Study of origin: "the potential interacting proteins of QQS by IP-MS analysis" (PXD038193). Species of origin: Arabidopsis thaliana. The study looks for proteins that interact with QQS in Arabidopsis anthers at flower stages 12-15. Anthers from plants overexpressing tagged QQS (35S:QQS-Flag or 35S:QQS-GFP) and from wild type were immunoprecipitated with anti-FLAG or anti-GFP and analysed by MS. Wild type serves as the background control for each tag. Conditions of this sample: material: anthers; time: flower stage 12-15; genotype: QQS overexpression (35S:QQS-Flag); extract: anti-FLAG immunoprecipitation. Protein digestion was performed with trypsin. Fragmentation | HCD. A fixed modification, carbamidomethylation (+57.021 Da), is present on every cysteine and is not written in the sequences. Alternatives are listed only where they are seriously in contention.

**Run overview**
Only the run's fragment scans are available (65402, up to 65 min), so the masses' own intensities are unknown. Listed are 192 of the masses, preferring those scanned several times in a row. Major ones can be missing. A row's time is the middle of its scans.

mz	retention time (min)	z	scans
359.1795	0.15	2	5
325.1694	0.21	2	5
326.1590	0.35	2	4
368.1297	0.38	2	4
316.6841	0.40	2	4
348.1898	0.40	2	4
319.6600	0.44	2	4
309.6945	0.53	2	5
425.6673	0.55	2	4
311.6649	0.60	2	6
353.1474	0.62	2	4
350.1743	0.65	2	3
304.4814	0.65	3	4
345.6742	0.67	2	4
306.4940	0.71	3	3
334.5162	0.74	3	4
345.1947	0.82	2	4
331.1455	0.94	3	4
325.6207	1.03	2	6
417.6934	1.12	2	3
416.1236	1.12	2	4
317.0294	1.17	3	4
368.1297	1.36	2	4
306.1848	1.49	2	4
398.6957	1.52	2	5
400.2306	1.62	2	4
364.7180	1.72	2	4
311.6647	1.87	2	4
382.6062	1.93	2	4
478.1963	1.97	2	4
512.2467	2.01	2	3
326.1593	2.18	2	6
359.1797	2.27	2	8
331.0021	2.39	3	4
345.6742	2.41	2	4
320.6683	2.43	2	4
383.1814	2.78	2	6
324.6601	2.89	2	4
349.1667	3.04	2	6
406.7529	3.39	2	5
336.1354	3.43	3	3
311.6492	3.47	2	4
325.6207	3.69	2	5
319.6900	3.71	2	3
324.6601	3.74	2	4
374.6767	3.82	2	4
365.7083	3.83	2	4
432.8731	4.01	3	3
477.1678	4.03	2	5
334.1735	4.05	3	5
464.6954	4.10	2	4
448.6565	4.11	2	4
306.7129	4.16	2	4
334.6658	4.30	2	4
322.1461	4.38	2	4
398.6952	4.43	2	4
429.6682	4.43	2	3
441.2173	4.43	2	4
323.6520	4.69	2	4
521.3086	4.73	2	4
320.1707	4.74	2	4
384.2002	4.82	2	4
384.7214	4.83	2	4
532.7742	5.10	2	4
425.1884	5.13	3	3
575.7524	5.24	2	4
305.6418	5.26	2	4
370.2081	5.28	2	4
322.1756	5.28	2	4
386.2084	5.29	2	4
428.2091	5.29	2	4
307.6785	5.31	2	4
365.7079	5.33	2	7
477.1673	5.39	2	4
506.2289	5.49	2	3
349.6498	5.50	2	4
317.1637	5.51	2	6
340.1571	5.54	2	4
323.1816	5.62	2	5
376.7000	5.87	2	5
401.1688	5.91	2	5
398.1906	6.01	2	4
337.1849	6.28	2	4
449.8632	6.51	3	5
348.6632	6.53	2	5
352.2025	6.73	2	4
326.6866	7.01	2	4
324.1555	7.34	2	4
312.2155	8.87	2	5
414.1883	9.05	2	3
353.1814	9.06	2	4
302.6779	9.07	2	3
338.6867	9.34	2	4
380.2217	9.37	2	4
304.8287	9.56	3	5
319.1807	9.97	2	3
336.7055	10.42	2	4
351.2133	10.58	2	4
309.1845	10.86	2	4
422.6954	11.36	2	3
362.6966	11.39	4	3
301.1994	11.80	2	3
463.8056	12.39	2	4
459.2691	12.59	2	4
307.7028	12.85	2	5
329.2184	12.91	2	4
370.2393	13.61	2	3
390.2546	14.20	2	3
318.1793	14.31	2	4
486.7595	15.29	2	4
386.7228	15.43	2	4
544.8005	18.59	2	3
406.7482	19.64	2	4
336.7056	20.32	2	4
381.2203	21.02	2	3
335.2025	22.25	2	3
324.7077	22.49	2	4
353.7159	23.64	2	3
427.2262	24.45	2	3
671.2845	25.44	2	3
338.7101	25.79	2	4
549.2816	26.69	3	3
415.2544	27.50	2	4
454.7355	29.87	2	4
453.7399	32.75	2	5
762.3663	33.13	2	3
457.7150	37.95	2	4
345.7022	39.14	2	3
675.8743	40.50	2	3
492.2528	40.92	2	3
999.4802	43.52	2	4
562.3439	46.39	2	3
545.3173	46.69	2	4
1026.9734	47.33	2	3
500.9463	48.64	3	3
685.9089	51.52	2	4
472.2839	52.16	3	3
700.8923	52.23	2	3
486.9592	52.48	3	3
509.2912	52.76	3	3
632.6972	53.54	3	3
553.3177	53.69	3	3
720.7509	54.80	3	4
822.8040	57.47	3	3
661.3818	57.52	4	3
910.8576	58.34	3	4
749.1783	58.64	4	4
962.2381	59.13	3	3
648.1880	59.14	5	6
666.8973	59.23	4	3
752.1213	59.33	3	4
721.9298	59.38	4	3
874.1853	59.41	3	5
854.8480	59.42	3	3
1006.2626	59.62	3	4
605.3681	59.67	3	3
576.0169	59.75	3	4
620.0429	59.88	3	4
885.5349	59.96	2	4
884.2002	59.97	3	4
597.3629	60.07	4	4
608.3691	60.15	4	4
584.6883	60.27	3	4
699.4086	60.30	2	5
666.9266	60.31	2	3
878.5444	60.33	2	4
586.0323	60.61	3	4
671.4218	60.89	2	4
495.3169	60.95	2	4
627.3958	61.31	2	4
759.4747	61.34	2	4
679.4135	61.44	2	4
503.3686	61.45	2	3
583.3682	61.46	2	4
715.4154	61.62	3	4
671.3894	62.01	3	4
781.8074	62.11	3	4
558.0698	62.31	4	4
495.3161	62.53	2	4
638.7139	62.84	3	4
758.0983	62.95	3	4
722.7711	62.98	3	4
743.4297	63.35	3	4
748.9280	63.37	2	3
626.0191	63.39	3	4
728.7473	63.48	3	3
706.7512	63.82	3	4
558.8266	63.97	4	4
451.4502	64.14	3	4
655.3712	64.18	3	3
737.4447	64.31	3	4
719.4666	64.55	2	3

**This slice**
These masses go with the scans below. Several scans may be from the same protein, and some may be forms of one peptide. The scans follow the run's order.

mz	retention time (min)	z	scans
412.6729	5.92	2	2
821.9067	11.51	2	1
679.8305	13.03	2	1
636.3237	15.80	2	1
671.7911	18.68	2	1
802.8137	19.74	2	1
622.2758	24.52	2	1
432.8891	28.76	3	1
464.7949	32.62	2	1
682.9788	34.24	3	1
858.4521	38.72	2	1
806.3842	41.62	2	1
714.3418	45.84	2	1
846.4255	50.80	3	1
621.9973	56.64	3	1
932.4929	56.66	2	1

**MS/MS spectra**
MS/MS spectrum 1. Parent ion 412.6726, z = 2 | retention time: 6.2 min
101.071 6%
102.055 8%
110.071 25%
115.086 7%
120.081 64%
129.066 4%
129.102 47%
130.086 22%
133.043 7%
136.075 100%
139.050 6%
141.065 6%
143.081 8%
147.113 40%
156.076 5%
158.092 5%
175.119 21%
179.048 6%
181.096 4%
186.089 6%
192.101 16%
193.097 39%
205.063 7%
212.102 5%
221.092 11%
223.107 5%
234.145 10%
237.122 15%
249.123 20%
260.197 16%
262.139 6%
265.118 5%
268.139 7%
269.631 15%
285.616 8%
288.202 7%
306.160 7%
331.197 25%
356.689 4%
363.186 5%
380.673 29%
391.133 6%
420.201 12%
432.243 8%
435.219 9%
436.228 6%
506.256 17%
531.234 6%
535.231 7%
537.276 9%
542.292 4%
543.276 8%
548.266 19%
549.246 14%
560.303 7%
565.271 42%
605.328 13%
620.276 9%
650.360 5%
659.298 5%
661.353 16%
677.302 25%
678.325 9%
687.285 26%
Candidate sequences:
1. M[Oxidation]GAENMR [fairly high]
Annotated peaks: 380.673 is prec-CH4SO++; 677.302 is y6+; 175.119 is y1+; 549.246 is y4+; 420.201 is y3+; 620.276 is y5+; 102.055 is imm(E); 306.160 is y2+; 205.063 is b2+; 141.065 is b2-CH4SO+; 531.234 is y4-H2O+; 158.092 is y1-NH3+; 659.298 is y6-H2O+; 212.102 is b3-CH4SO+

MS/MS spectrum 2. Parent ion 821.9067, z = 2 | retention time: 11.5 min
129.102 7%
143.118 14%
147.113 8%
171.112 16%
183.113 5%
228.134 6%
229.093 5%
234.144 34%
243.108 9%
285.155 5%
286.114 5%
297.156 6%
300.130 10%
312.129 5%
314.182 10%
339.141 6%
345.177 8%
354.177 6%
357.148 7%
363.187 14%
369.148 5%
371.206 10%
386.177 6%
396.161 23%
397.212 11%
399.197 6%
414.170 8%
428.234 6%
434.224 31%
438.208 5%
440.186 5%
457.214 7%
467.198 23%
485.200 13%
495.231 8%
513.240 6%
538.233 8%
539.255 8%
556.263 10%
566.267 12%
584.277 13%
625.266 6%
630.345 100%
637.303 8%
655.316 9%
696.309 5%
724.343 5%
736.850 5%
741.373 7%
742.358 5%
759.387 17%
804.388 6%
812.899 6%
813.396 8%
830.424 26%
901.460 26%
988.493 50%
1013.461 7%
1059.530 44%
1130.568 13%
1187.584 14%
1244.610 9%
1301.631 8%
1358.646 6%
Candidate sequences:
1. VAGGGGGGAASAAEPVAESK [high]
Annotated peaks: 630.345 is y6+; 988.493 is y10+; 1059.530 is y11+; 234.144 is y2+; 434.224 is y4+; 830.424 is y8+; 901.460 is y9+; 759.387 is y7+; 171.112 is b2+; 143.118 is a2+; 363.187 is y3+; 1187.584 is y13+; 584.277 is b9+; 1130.568 is y12+; 566.267 is b9-H2O+; 655.316 is b10+; 243.108 is int(AGGG); 1244.610 is y14+; 345.177 is y3-H2O+; 813.396 is prec-H2O++ iso1; 495.231 is b8-H2O+; 1301.631 is y15+; 147.113 is y1+; 637.303 is b10-H2O+; 129.102 is y1-H2O+; 741.373 is y7-H2O+; 1013.461 is b14+; 228.134 is b3+; 513.240 is b8+; 399.197 is b6+; 812.899 is prec-H2O++; 1358.646 is y16+; 438.208 is b7-H2O+; 736.850 is y18++; 285.155 is b4+; 724.343 is b11-H2O+; 229.093 is int(GGGG)

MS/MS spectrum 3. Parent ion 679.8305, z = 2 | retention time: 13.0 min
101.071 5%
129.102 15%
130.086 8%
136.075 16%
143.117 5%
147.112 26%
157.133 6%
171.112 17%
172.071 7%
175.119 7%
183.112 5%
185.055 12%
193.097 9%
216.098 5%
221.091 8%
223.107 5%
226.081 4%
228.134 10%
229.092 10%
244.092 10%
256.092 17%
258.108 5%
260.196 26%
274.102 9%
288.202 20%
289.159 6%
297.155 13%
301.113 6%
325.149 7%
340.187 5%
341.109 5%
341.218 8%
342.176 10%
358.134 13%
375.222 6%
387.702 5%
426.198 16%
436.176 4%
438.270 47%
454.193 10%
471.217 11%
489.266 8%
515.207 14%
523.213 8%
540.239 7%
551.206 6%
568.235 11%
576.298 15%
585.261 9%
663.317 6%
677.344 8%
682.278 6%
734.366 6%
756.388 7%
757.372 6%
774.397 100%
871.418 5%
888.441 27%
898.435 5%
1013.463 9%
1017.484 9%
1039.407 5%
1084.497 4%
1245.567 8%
Candidate sequences:
1. LGGNENPTSNDLK [high]
Annotated peaks: 774.397 is y7+; 888.441 is y8+; 147.112 is y1+; 260.196 is y2+; 171.112 is b2+; 129.102 is y1-H2O+; 576.298 is y5+; 515.207 is int(PTSND); 358.134 is int(NEN); 471.217 is b5+; 568.235 is b6-NH3+; 342.176 is b4+; 228.134 is b3+; 244.092 is int(NE); 454.193 is b5-NH3+; 229.092 is int(GGN); 1017.484 is y9+; 585.261 is b6+; 677.344 is y6+; 130.086 is y1-NH3+; 1245.567 is y12+; 489.266 is y4+; 172.071 is int(GN); 325.149 is b4-NH3+; 756.388 is y7-H2O+; 375.222 is y3+; 301.113 is int(GNE); 757.372 is y7-NH3+; 387.702 is y7++; 143.117 is a2+; 216.098 is int(NE-CO); 871.418 is y8-NH3+; 226.081 is int(NE-H2O)

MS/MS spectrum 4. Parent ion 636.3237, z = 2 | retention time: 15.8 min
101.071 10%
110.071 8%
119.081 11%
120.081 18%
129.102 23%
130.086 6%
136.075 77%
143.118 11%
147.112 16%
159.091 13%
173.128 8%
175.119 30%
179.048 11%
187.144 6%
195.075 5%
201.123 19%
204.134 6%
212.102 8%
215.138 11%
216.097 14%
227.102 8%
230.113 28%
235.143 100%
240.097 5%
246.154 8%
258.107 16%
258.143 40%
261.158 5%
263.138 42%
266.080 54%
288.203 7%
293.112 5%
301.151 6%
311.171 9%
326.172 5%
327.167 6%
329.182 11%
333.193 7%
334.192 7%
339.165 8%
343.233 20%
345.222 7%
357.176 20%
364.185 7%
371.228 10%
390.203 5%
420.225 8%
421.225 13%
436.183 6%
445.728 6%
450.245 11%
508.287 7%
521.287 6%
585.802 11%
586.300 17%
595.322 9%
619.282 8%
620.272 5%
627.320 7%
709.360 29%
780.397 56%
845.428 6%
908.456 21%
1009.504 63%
Candidate sequences:
1. YVTQANSYVAR [high]
Annotated peaks: 235.143 is a2+; 136.075 is imm(Y); 1009.504 is y9+; 780.397 is y7+; 263.138 is b2+; 175.119 is y1+; 709.360 is y6+; 230.113 is int(TQ); 908.456 is y8+; 201.123 is int(VT); 329.182 is int(VTQ); 101.071 is imm(Q); 595.322 is y5+; 311.171 is int(VTQ-H2O); 212.102 is int(TQ-H2O); 173.128 is int(VT-CO); 246.154 is y2+; 627.320 is prec-H2O++; 364.185 is b3+; 508.287 is y4+; 345.222 is y3+; 436.183 is int(ANSY); 301.151 is int(TQA); 445.728 is y8-H2O++

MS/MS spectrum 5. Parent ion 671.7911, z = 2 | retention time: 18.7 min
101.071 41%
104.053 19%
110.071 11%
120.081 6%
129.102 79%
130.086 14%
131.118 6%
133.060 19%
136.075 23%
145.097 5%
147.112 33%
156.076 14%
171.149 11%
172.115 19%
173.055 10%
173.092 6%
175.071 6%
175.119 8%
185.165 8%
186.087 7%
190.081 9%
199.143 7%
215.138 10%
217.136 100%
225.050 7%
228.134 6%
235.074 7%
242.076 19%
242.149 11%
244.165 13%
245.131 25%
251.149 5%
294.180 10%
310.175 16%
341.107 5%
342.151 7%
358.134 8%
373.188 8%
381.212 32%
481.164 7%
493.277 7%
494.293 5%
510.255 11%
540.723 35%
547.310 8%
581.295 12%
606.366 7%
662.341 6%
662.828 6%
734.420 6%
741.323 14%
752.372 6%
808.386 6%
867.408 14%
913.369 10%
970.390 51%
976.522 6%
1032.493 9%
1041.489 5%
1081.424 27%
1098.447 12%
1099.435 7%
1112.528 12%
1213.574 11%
Candidate sequences:
1. MLQGGDCAESFK [high]
Annotated peaks: 217.136 is a2+; 129.102 is y1-H2O+; 970.390 is y9+; 101.071 is imm(Q); 540.723 is y10-H2O++; 147.112 is y1+; 381.212 is y3+; 1081.424 is y10-NH3+; 245.131 is b2+; 104.053 is imm(M); 130.086 is y1-NH3+; 741.323 is y6+; 581.295 is y5+; 1098.447 is y10+; 510.255 is y4+; 242.149 is int(LQ); 173.055 is int(GD); 913.369 is y8+; 294.180 is y2+; 373.188 is b3+; 358.134 is int(QGGD); 186.087 is int(QG); 120.081 is imm(F)

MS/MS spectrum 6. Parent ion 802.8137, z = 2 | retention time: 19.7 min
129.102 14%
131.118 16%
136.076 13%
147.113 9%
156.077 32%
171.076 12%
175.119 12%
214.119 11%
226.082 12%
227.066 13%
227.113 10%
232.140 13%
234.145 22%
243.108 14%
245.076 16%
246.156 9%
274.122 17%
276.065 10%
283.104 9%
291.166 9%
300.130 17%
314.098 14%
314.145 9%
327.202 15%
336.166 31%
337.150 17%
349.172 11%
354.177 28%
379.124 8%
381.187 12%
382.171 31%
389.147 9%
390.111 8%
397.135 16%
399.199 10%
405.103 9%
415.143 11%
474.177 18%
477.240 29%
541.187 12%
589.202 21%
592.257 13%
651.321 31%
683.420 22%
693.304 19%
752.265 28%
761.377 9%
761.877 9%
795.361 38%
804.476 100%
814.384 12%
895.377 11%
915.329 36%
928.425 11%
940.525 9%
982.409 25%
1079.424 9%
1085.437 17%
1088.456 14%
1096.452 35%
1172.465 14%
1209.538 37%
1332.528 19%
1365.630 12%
Candidate sequences:
1. EDSTSGLYYDCSAH [high]
Annotated peaks: 915.329 is y7+; 156.077 is y1+; 752.265 is y6+; 589.202 is y5+; 474.177 is y4+; 1085.437 is y9+; 245.076 is b2+; 314.098 is b3-H2O+; 1172.465 is y10+; 136.076 is imm(Y); 227.066 is b2-H2O+; 415.143 is b4-H2O+; 227.113 is y2+; 314.145 is y3+

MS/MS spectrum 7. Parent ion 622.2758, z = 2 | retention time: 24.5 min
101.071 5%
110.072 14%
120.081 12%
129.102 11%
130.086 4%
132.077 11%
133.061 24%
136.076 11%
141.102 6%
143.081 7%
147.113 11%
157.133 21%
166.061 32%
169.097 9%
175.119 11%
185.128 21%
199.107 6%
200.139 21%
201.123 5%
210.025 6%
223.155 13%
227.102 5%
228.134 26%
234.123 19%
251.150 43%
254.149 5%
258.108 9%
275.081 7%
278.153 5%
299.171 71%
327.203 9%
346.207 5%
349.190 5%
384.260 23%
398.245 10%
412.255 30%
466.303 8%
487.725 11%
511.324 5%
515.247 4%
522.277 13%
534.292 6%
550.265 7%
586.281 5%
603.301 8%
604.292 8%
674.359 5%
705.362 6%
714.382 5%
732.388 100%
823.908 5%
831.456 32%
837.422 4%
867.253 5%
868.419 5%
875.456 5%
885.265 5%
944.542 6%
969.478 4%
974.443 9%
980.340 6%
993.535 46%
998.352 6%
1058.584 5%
Candidate sequences:
1. NCTYGDLAAMK [fairly high]
Annotated peaks: 136.076 is imm(Y); 129.102 is y1-H2O+; 147.113 is y1+; 275.081 is b2+; 705.362 is y7+; 868.419 is y8+; 278.153 is y2+; 349.190 is y3+; 130.086 is y1-NH3+; 969.478 is y9+

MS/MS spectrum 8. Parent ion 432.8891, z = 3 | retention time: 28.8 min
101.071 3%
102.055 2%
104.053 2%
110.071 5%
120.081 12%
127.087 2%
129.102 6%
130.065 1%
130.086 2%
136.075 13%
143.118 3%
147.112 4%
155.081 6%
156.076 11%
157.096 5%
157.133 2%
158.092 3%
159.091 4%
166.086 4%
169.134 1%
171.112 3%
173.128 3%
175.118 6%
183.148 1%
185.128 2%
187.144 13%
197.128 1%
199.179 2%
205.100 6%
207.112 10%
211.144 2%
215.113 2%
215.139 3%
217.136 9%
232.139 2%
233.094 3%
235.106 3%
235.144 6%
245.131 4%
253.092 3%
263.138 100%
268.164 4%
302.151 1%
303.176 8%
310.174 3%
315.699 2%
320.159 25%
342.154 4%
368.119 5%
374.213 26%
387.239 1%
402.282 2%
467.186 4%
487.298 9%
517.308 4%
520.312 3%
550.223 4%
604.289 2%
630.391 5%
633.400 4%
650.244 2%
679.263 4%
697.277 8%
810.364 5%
Candidate sequences:
1. DHDVTELIAAGR [high]
Annotated peaks: 374.213 is y4+; 487.298 is y5+; 303.176 is y3+; 697.277 is b6+; 175.118 is y1+; 368.119 is b3+; 110.071 is imm(H); 810.364 is b7+; 467.186 is b4+; 679.263 is b6-H2O+; 550.223 is b5-H2O+; 253.092 is b2+; 158.092 is y1-NH3+; 102.055 is imm(E); 232.139 is y2+; 215.113 is y2-NH3+

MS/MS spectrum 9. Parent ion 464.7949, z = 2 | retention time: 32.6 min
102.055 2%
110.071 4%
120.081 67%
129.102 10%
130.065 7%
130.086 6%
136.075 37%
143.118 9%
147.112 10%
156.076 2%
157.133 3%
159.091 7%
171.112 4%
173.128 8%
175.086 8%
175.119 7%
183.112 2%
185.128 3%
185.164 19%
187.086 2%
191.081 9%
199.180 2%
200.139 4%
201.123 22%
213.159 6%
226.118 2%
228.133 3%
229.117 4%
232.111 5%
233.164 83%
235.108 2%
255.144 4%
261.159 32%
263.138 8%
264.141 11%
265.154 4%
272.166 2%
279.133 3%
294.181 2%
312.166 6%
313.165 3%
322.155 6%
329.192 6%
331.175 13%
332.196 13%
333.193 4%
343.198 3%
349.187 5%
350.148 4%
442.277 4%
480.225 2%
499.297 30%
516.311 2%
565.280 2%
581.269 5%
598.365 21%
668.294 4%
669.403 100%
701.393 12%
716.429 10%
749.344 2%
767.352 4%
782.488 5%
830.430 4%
Candidate sequences:
1. VISLAALNK [fairly high]
Annotated peaks: 261.159 is y2+; 185.164 is a2+; 147.112 is y1+; 129.102 is y1-H2O+; 716.429 is y7+; 130.086 is y1-NH3+; 213.159 is b2+; 516.311 is y5+
Probably mixed in: FIAVGLGPR, 2+, precursor 465.28. Ions: 175.119 is y1+; 329.192 is y3+; 332.196 is b3+; 442.277 is y4+; 499.297 is y5+; 598.365 is y6+; 669.403 is y7+; 782.488 is y8+

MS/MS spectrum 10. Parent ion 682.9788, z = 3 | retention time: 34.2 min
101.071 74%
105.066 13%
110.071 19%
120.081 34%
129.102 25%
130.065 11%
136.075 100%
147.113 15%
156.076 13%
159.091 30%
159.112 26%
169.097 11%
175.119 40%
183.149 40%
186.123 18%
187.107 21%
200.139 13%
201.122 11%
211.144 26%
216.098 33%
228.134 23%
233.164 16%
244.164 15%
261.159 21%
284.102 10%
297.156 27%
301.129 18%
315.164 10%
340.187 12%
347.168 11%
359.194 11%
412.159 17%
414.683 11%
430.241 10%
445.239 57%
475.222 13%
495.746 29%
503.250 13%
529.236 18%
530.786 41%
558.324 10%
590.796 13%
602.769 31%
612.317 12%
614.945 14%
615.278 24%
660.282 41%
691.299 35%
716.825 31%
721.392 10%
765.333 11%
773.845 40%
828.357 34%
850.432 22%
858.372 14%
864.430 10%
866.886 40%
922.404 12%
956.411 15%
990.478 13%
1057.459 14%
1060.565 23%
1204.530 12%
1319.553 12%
Candidate sequences:
1. VSQWNLDFTQHSEQGDR [high]
Annotated peaks: 101.071 is imm(Q); 660.282 is y11++; 773.845 is y13++; 175.119 is y1+; 866.886 is y14++; 691.299 is y6+; 120.081 is imm(F); 828.357 is y7+; 216.098 is int(SQ); 602.769 is y10++; 716.825 is y12++; 159.091 is imm(W); 297.156 is b3-H2O+; 159.112 is a2+; 228.134 is int(NL); 187.107 is b2+; 110.071 is imm(H); 301.129 is int(WN); 529.236 is y9++; 956.411 is y8+; 858.372 is y14-NH3++; 1057.459 is y9+; 200.139 is int(NL-CO); 475.222 is y4+; 1204.530 is y10+; 922.404 is y15-NH3++; 1319.553 is y11+; 347.168 is y3+; 169.097 is b2-H2O+; 414.683 is y7++; 765.333 is y13-NH3++; 315.164 is b3+

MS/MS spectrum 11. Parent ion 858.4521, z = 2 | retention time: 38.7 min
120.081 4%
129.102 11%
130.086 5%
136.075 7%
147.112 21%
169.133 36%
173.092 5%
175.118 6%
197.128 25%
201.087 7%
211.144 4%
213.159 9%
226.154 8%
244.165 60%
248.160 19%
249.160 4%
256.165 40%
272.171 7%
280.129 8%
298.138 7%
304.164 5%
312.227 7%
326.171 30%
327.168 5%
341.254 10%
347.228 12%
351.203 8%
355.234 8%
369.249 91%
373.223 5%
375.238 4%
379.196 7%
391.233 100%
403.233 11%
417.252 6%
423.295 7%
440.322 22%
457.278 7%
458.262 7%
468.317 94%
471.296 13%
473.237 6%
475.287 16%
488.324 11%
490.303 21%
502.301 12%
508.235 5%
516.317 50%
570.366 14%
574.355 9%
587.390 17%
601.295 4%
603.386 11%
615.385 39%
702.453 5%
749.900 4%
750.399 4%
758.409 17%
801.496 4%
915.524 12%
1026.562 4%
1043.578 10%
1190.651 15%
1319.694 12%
Candidate sequences:
1. EAPVEFQNNLVQVTK [high]
Annotated peaks: 326.171 is int(PVE); 147.112 is y1+; 248.160 is y2+; 758.409 is y13++; 475.287 is y4+; 1190.651 is y10+; 1319.694 is y11+; 915.524 is y8+; 347.228 is y3+; 129.102 is y1-H2O+; 1043.578 is y9+; 574.355 is y5+; 280.129 is b3-H2O+; 457.278 is y4-H2O+; 201.087 is b2+; 458.262 is y8++; 379.196 is b4-H2O+; 298.138 is b3+; 473.237 is int(PVEF); 173.092 is a2+; 130.086 is y1-NH3+; 508.235 is b5-H2O+; 601.295 is int(PVEFQ); 750.399 is y13-NH3++ iso1; 749.900 is y13-NH3++; 120.081 is imm(F); 1026.562 is y9-NH3+

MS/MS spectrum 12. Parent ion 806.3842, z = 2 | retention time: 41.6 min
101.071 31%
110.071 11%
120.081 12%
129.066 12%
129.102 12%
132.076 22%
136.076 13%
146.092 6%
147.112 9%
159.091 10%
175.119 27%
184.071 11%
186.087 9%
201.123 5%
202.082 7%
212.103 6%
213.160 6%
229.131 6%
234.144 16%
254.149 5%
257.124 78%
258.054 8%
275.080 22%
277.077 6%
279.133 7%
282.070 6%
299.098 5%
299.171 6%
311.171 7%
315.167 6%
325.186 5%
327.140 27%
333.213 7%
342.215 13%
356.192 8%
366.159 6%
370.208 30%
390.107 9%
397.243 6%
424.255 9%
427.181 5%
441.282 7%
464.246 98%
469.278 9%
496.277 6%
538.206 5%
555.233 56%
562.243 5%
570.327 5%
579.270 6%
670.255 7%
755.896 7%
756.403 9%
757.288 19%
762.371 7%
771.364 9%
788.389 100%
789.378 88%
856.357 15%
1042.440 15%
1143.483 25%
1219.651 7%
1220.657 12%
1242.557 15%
Candidate sequences:
1. AGQIVTWVSDPMHGN [high]
Annotated peaks: 257.124 is b3+; 555.233 is y5+; 101.071 is a2+; 370.208 is b4+; 327.140 is y3+; 1143.483 is y10+; 757.288 is y7+; 856.357 is y8+; 1042.440 is y9+; 1242.557 is y11+; 342.215 is a4+; 129.066 is b2+; 110.071 is imm(H); 159.091 is imm(W); 469.278 is b5+; 756.403 is b7+; 670.255 is y6+; 441.282 is a5+; 299.171 is int(GQI); 366.159 is int(PMH); 229.131 is a3+; 538.206 is y5-NH3+; 570.327 is b6+

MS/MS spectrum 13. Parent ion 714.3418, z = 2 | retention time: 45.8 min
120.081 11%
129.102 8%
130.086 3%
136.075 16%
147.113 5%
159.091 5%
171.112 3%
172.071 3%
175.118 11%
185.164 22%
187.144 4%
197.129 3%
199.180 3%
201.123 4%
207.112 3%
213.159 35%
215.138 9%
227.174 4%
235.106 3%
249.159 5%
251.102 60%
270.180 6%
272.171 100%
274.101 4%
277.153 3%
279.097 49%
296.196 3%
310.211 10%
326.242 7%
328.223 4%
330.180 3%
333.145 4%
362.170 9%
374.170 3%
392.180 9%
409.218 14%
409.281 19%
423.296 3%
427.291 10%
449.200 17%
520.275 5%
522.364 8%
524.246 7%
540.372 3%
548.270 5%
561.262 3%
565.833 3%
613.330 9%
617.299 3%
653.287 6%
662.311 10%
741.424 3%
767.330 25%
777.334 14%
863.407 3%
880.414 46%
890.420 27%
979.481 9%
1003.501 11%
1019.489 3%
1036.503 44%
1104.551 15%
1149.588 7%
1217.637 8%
Candidate sequences:
1. DYLGVLNEDSFR [high]
Annotated peaks: 251.102 is a2+; 279.097 is b2+; 880.414 is y7+; 1036.503 is y9+; 213.159 is int(VL); 767.330 is y6+; 185.164 is int(VL-CO); 449.200 is b4+; 136.075 is imm(Y); 409.218 is y3+; 120.081 is imm(F); 175.118 is y1+; 392.180 is b3+; 979.481 is y8+; 1149.588 is y10+; 524.246 is y4+; 653.287 is y5+; 270.180 is int(LGV); 548.270 is b5+; 249.159 is int(YL-CO); 520.275 is a5+; 277.153 is int(YL); 207.112 is int(SF-CO); 374.170 is b3-H2O+; 171.112 is int(LG); 235.106 is int(SF)

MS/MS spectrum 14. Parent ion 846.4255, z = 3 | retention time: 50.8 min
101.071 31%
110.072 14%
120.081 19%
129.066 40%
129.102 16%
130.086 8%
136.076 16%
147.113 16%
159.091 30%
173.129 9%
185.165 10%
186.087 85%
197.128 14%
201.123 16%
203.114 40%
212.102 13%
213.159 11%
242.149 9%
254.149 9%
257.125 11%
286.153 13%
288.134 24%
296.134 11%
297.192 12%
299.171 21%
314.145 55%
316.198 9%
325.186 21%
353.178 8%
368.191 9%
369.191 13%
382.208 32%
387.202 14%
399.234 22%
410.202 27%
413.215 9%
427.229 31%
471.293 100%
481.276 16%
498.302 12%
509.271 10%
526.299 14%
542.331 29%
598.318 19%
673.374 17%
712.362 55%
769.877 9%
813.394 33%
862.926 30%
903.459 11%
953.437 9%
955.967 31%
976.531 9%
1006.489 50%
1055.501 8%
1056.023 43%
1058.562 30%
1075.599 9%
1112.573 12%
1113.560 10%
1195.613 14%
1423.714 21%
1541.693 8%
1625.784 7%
Candidate sequences:
1. GAGQIVTWVSDPMHGNTIMAPGGLK [high]
Annotated peaks: 471.293 is y5+; 186.087 is b3+; 314.145 is b4+; 712.362 is y14++; 1006.489 is y19++; 1056.023 is y20++; 129.066 is b2+; 813.394 is y16++; 427.229 is b5+; 101.071 is a2+; 955.967 is y18++; 862.926 is y17++; 159.091 is imm(W); 1058.562 is y11+; 542.331 is y6+; 410.202 is b5-NH3+; 288.134 is int(TW); 399.234 is a5+; 299.171 is int(GQI); 1423.714 is y14+; 325.186 is int(PGGL); 598.318 is y12++; 673.374 is y7+; 147.113 is y1+; 129.102 is y1-H2O+; 201.123 is int(VT); 1195.613 is y12+; 526.299 is b6+; 110.072 is imm(H); 387.202 is int(VTW); 369.191 is int(VTW-H2O); 286.153 is a4+; 212.102 is int(PGG); 498.302 is a6+; 1112.573 is y21++; 257.125 is int(AGQ); 296.134 is b4-H2O+; 213.159 is int(IV); 185.165 is int(IV-CO); 509.271 is b6-NH3+; 769.877 is y15++; 173.129 is int(VT-CO); 242.149 is int(QI); 130.086 is y1-NH3+; 1625.784 is y16+

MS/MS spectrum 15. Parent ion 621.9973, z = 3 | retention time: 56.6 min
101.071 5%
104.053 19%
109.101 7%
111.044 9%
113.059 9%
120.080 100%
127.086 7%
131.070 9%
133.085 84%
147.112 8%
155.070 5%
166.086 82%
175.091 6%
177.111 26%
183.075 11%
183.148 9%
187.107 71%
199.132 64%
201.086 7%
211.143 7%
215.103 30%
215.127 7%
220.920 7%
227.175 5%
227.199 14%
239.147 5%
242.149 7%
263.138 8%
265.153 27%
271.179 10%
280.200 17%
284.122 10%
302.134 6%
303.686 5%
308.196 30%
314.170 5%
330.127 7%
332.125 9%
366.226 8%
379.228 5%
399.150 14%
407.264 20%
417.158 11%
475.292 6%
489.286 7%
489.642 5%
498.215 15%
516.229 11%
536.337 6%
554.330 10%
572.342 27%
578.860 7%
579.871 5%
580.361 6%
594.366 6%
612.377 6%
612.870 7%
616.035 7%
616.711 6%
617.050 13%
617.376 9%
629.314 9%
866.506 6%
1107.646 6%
Candidate sequences:
1. DVDSVLQTLSSFPPIVF [high]
Annotated peaks: 120.080 is imm(F); 166.086 is y1+; 187.107 is a2+; 215.103 is b2+; 308.196 is int(PPI); 572.342 is y5+; 265.153 is y2+; 407.264 is int(PPIV); 498.215 is b5-H2O+; 399.150 is b4-H2O+; 516.229 is b5+; 417.158 is b4+; 183.148 is int(PI-CO); 629.314 is b6+; 330.127 is b3+; 211.143 is int(PI); 242.149 is int(LQ); 302.134 is a3+; 475.292 is y4+; 101.071 is imm(Q)

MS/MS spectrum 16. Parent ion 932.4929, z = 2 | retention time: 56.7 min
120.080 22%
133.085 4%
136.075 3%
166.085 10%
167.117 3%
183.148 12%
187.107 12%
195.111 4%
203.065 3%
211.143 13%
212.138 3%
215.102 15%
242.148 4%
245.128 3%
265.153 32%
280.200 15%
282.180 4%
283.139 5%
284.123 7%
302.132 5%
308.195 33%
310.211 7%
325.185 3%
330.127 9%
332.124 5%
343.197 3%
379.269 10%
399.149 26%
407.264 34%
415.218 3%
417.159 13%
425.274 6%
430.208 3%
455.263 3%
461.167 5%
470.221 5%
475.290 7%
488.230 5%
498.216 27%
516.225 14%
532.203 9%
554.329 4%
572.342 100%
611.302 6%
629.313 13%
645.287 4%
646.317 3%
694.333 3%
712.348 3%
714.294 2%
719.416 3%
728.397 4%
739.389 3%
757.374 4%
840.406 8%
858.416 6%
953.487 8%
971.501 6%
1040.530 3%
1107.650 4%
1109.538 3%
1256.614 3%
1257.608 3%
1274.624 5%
The same neutral mass as scan 15, at another charge and at about the same time. The peaks in common include scan 15's b3+, b4+, b5+, b6+, y1+, y2+, y4+ and y5+.
Candidate sequences:
1. DVDSVLQTLSSFPPIVF [high]
Annotated peaks: 572.342 is y5+; 407.264 is int(PPIV); 308.195 is int(PPI); 265.153 is y2+; 498.216 is b5-H2O+; 399.149 is b4-H2O+; 120.080 is imm(F); 215.102 is b2+; 516.225 is b5+; 417.159 is b4+; 629.313 is b6+; 211.143 is int(PI); 187.107 is a2+; 183.148 is int(PI-CO); 166.085 is y1+; 330.127 is b3+; 953.487 is b9-H2O+; 840.406 is b8-H2O+; 475.290 is y4+; 310.211 is int(PIV); 858.416 is b8+; 611.302 is b6-H2O+; 971.501 is b9+; 488.230 is a5+; 1274.624 is b12-H2O+; 302.132 is a3+; 242.148 is int(LQ); 757.374 is b7+; 195.111 is int(PP); 415.218 is int(DSVL); 1040.530 is b10-H2O+; 203.065 is int(DS); 343.197 is int(LQT); 325.185 is int(LQT-H2O); 455.263 is int(FPPI); 719.416 is y6+; 245.128 is int(FP); 167.117 is int(PP-CO)

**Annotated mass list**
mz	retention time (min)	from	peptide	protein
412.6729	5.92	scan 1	M[Oxidation]GAENMR	DHS2 (or a close relative)
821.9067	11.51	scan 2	VAGGGGGGAASAAEPVAESK	RPP2C
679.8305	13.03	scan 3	LGGNENPTSNDLK	RPP2C
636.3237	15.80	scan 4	YVTQANSYVAR	AP4M
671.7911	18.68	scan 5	MLQGGDCAESFK	DHS2
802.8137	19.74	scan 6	EDSTSGLYYDCSAH	DHS2
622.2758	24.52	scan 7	NCTYGDLAAMK	CER3
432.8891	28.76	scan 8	DHDVTELIAAGR	RPP2C
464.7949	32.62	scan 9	VISLAALNK	CER3
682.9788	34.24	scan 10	VSQWNLDFTQHSEQGDR	DHS2
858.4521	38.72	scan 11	EAPVEFQNNLVQVTK	CER3
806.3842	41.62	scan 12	AGQIVTWVSDPMHGN	DHS2
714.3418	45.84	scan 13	DYLGVLNEDSFR	AP4M
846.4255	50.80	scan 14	GAGQIVTWVSDPMHGNTIMAPGGLK	DHS2
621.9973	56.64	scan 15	DVDSVLQTLSSFPPIVF	DHS2
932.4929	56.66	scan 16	DVDSVLQTLSSFPPIVF	DHS2

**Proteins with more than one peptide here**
- Scans 1, 5, 6, 10, 12, 14, 15 and 16: 7 peptides of Phospho-2-dehydro-3-deoxyheptonate aldolase 2, chloroplastic (DHS2, Q00218). These scans cover residues 73-89, 110-121, 229-245, 295-308, 369-375 and 387-411 of its 507 residues. 1 of the peptides could also come from a close relative.
- Scans 2, 3 and 8: 3 peptides of Large ribosomal subunit protein P2x (RPP2C, Q9LH85). These scans cover residues 12-24, 48-59 and 75-94 of its 115 residues.
- Scans 4 and 13: 2 peptides of AP-4 complex subunit mu (AP4M, Q9SB50). These scans cover residues 95-106 and 440-450 of its 451 residues.
- Scans 7, 9 and 11: 3 peptides of Very-long-chain aldehyde decarbonylase CER3 (CER3, Q8H1Z0). These scans cover residues 404-412, 496-510 and 554-564 of its 632 residues.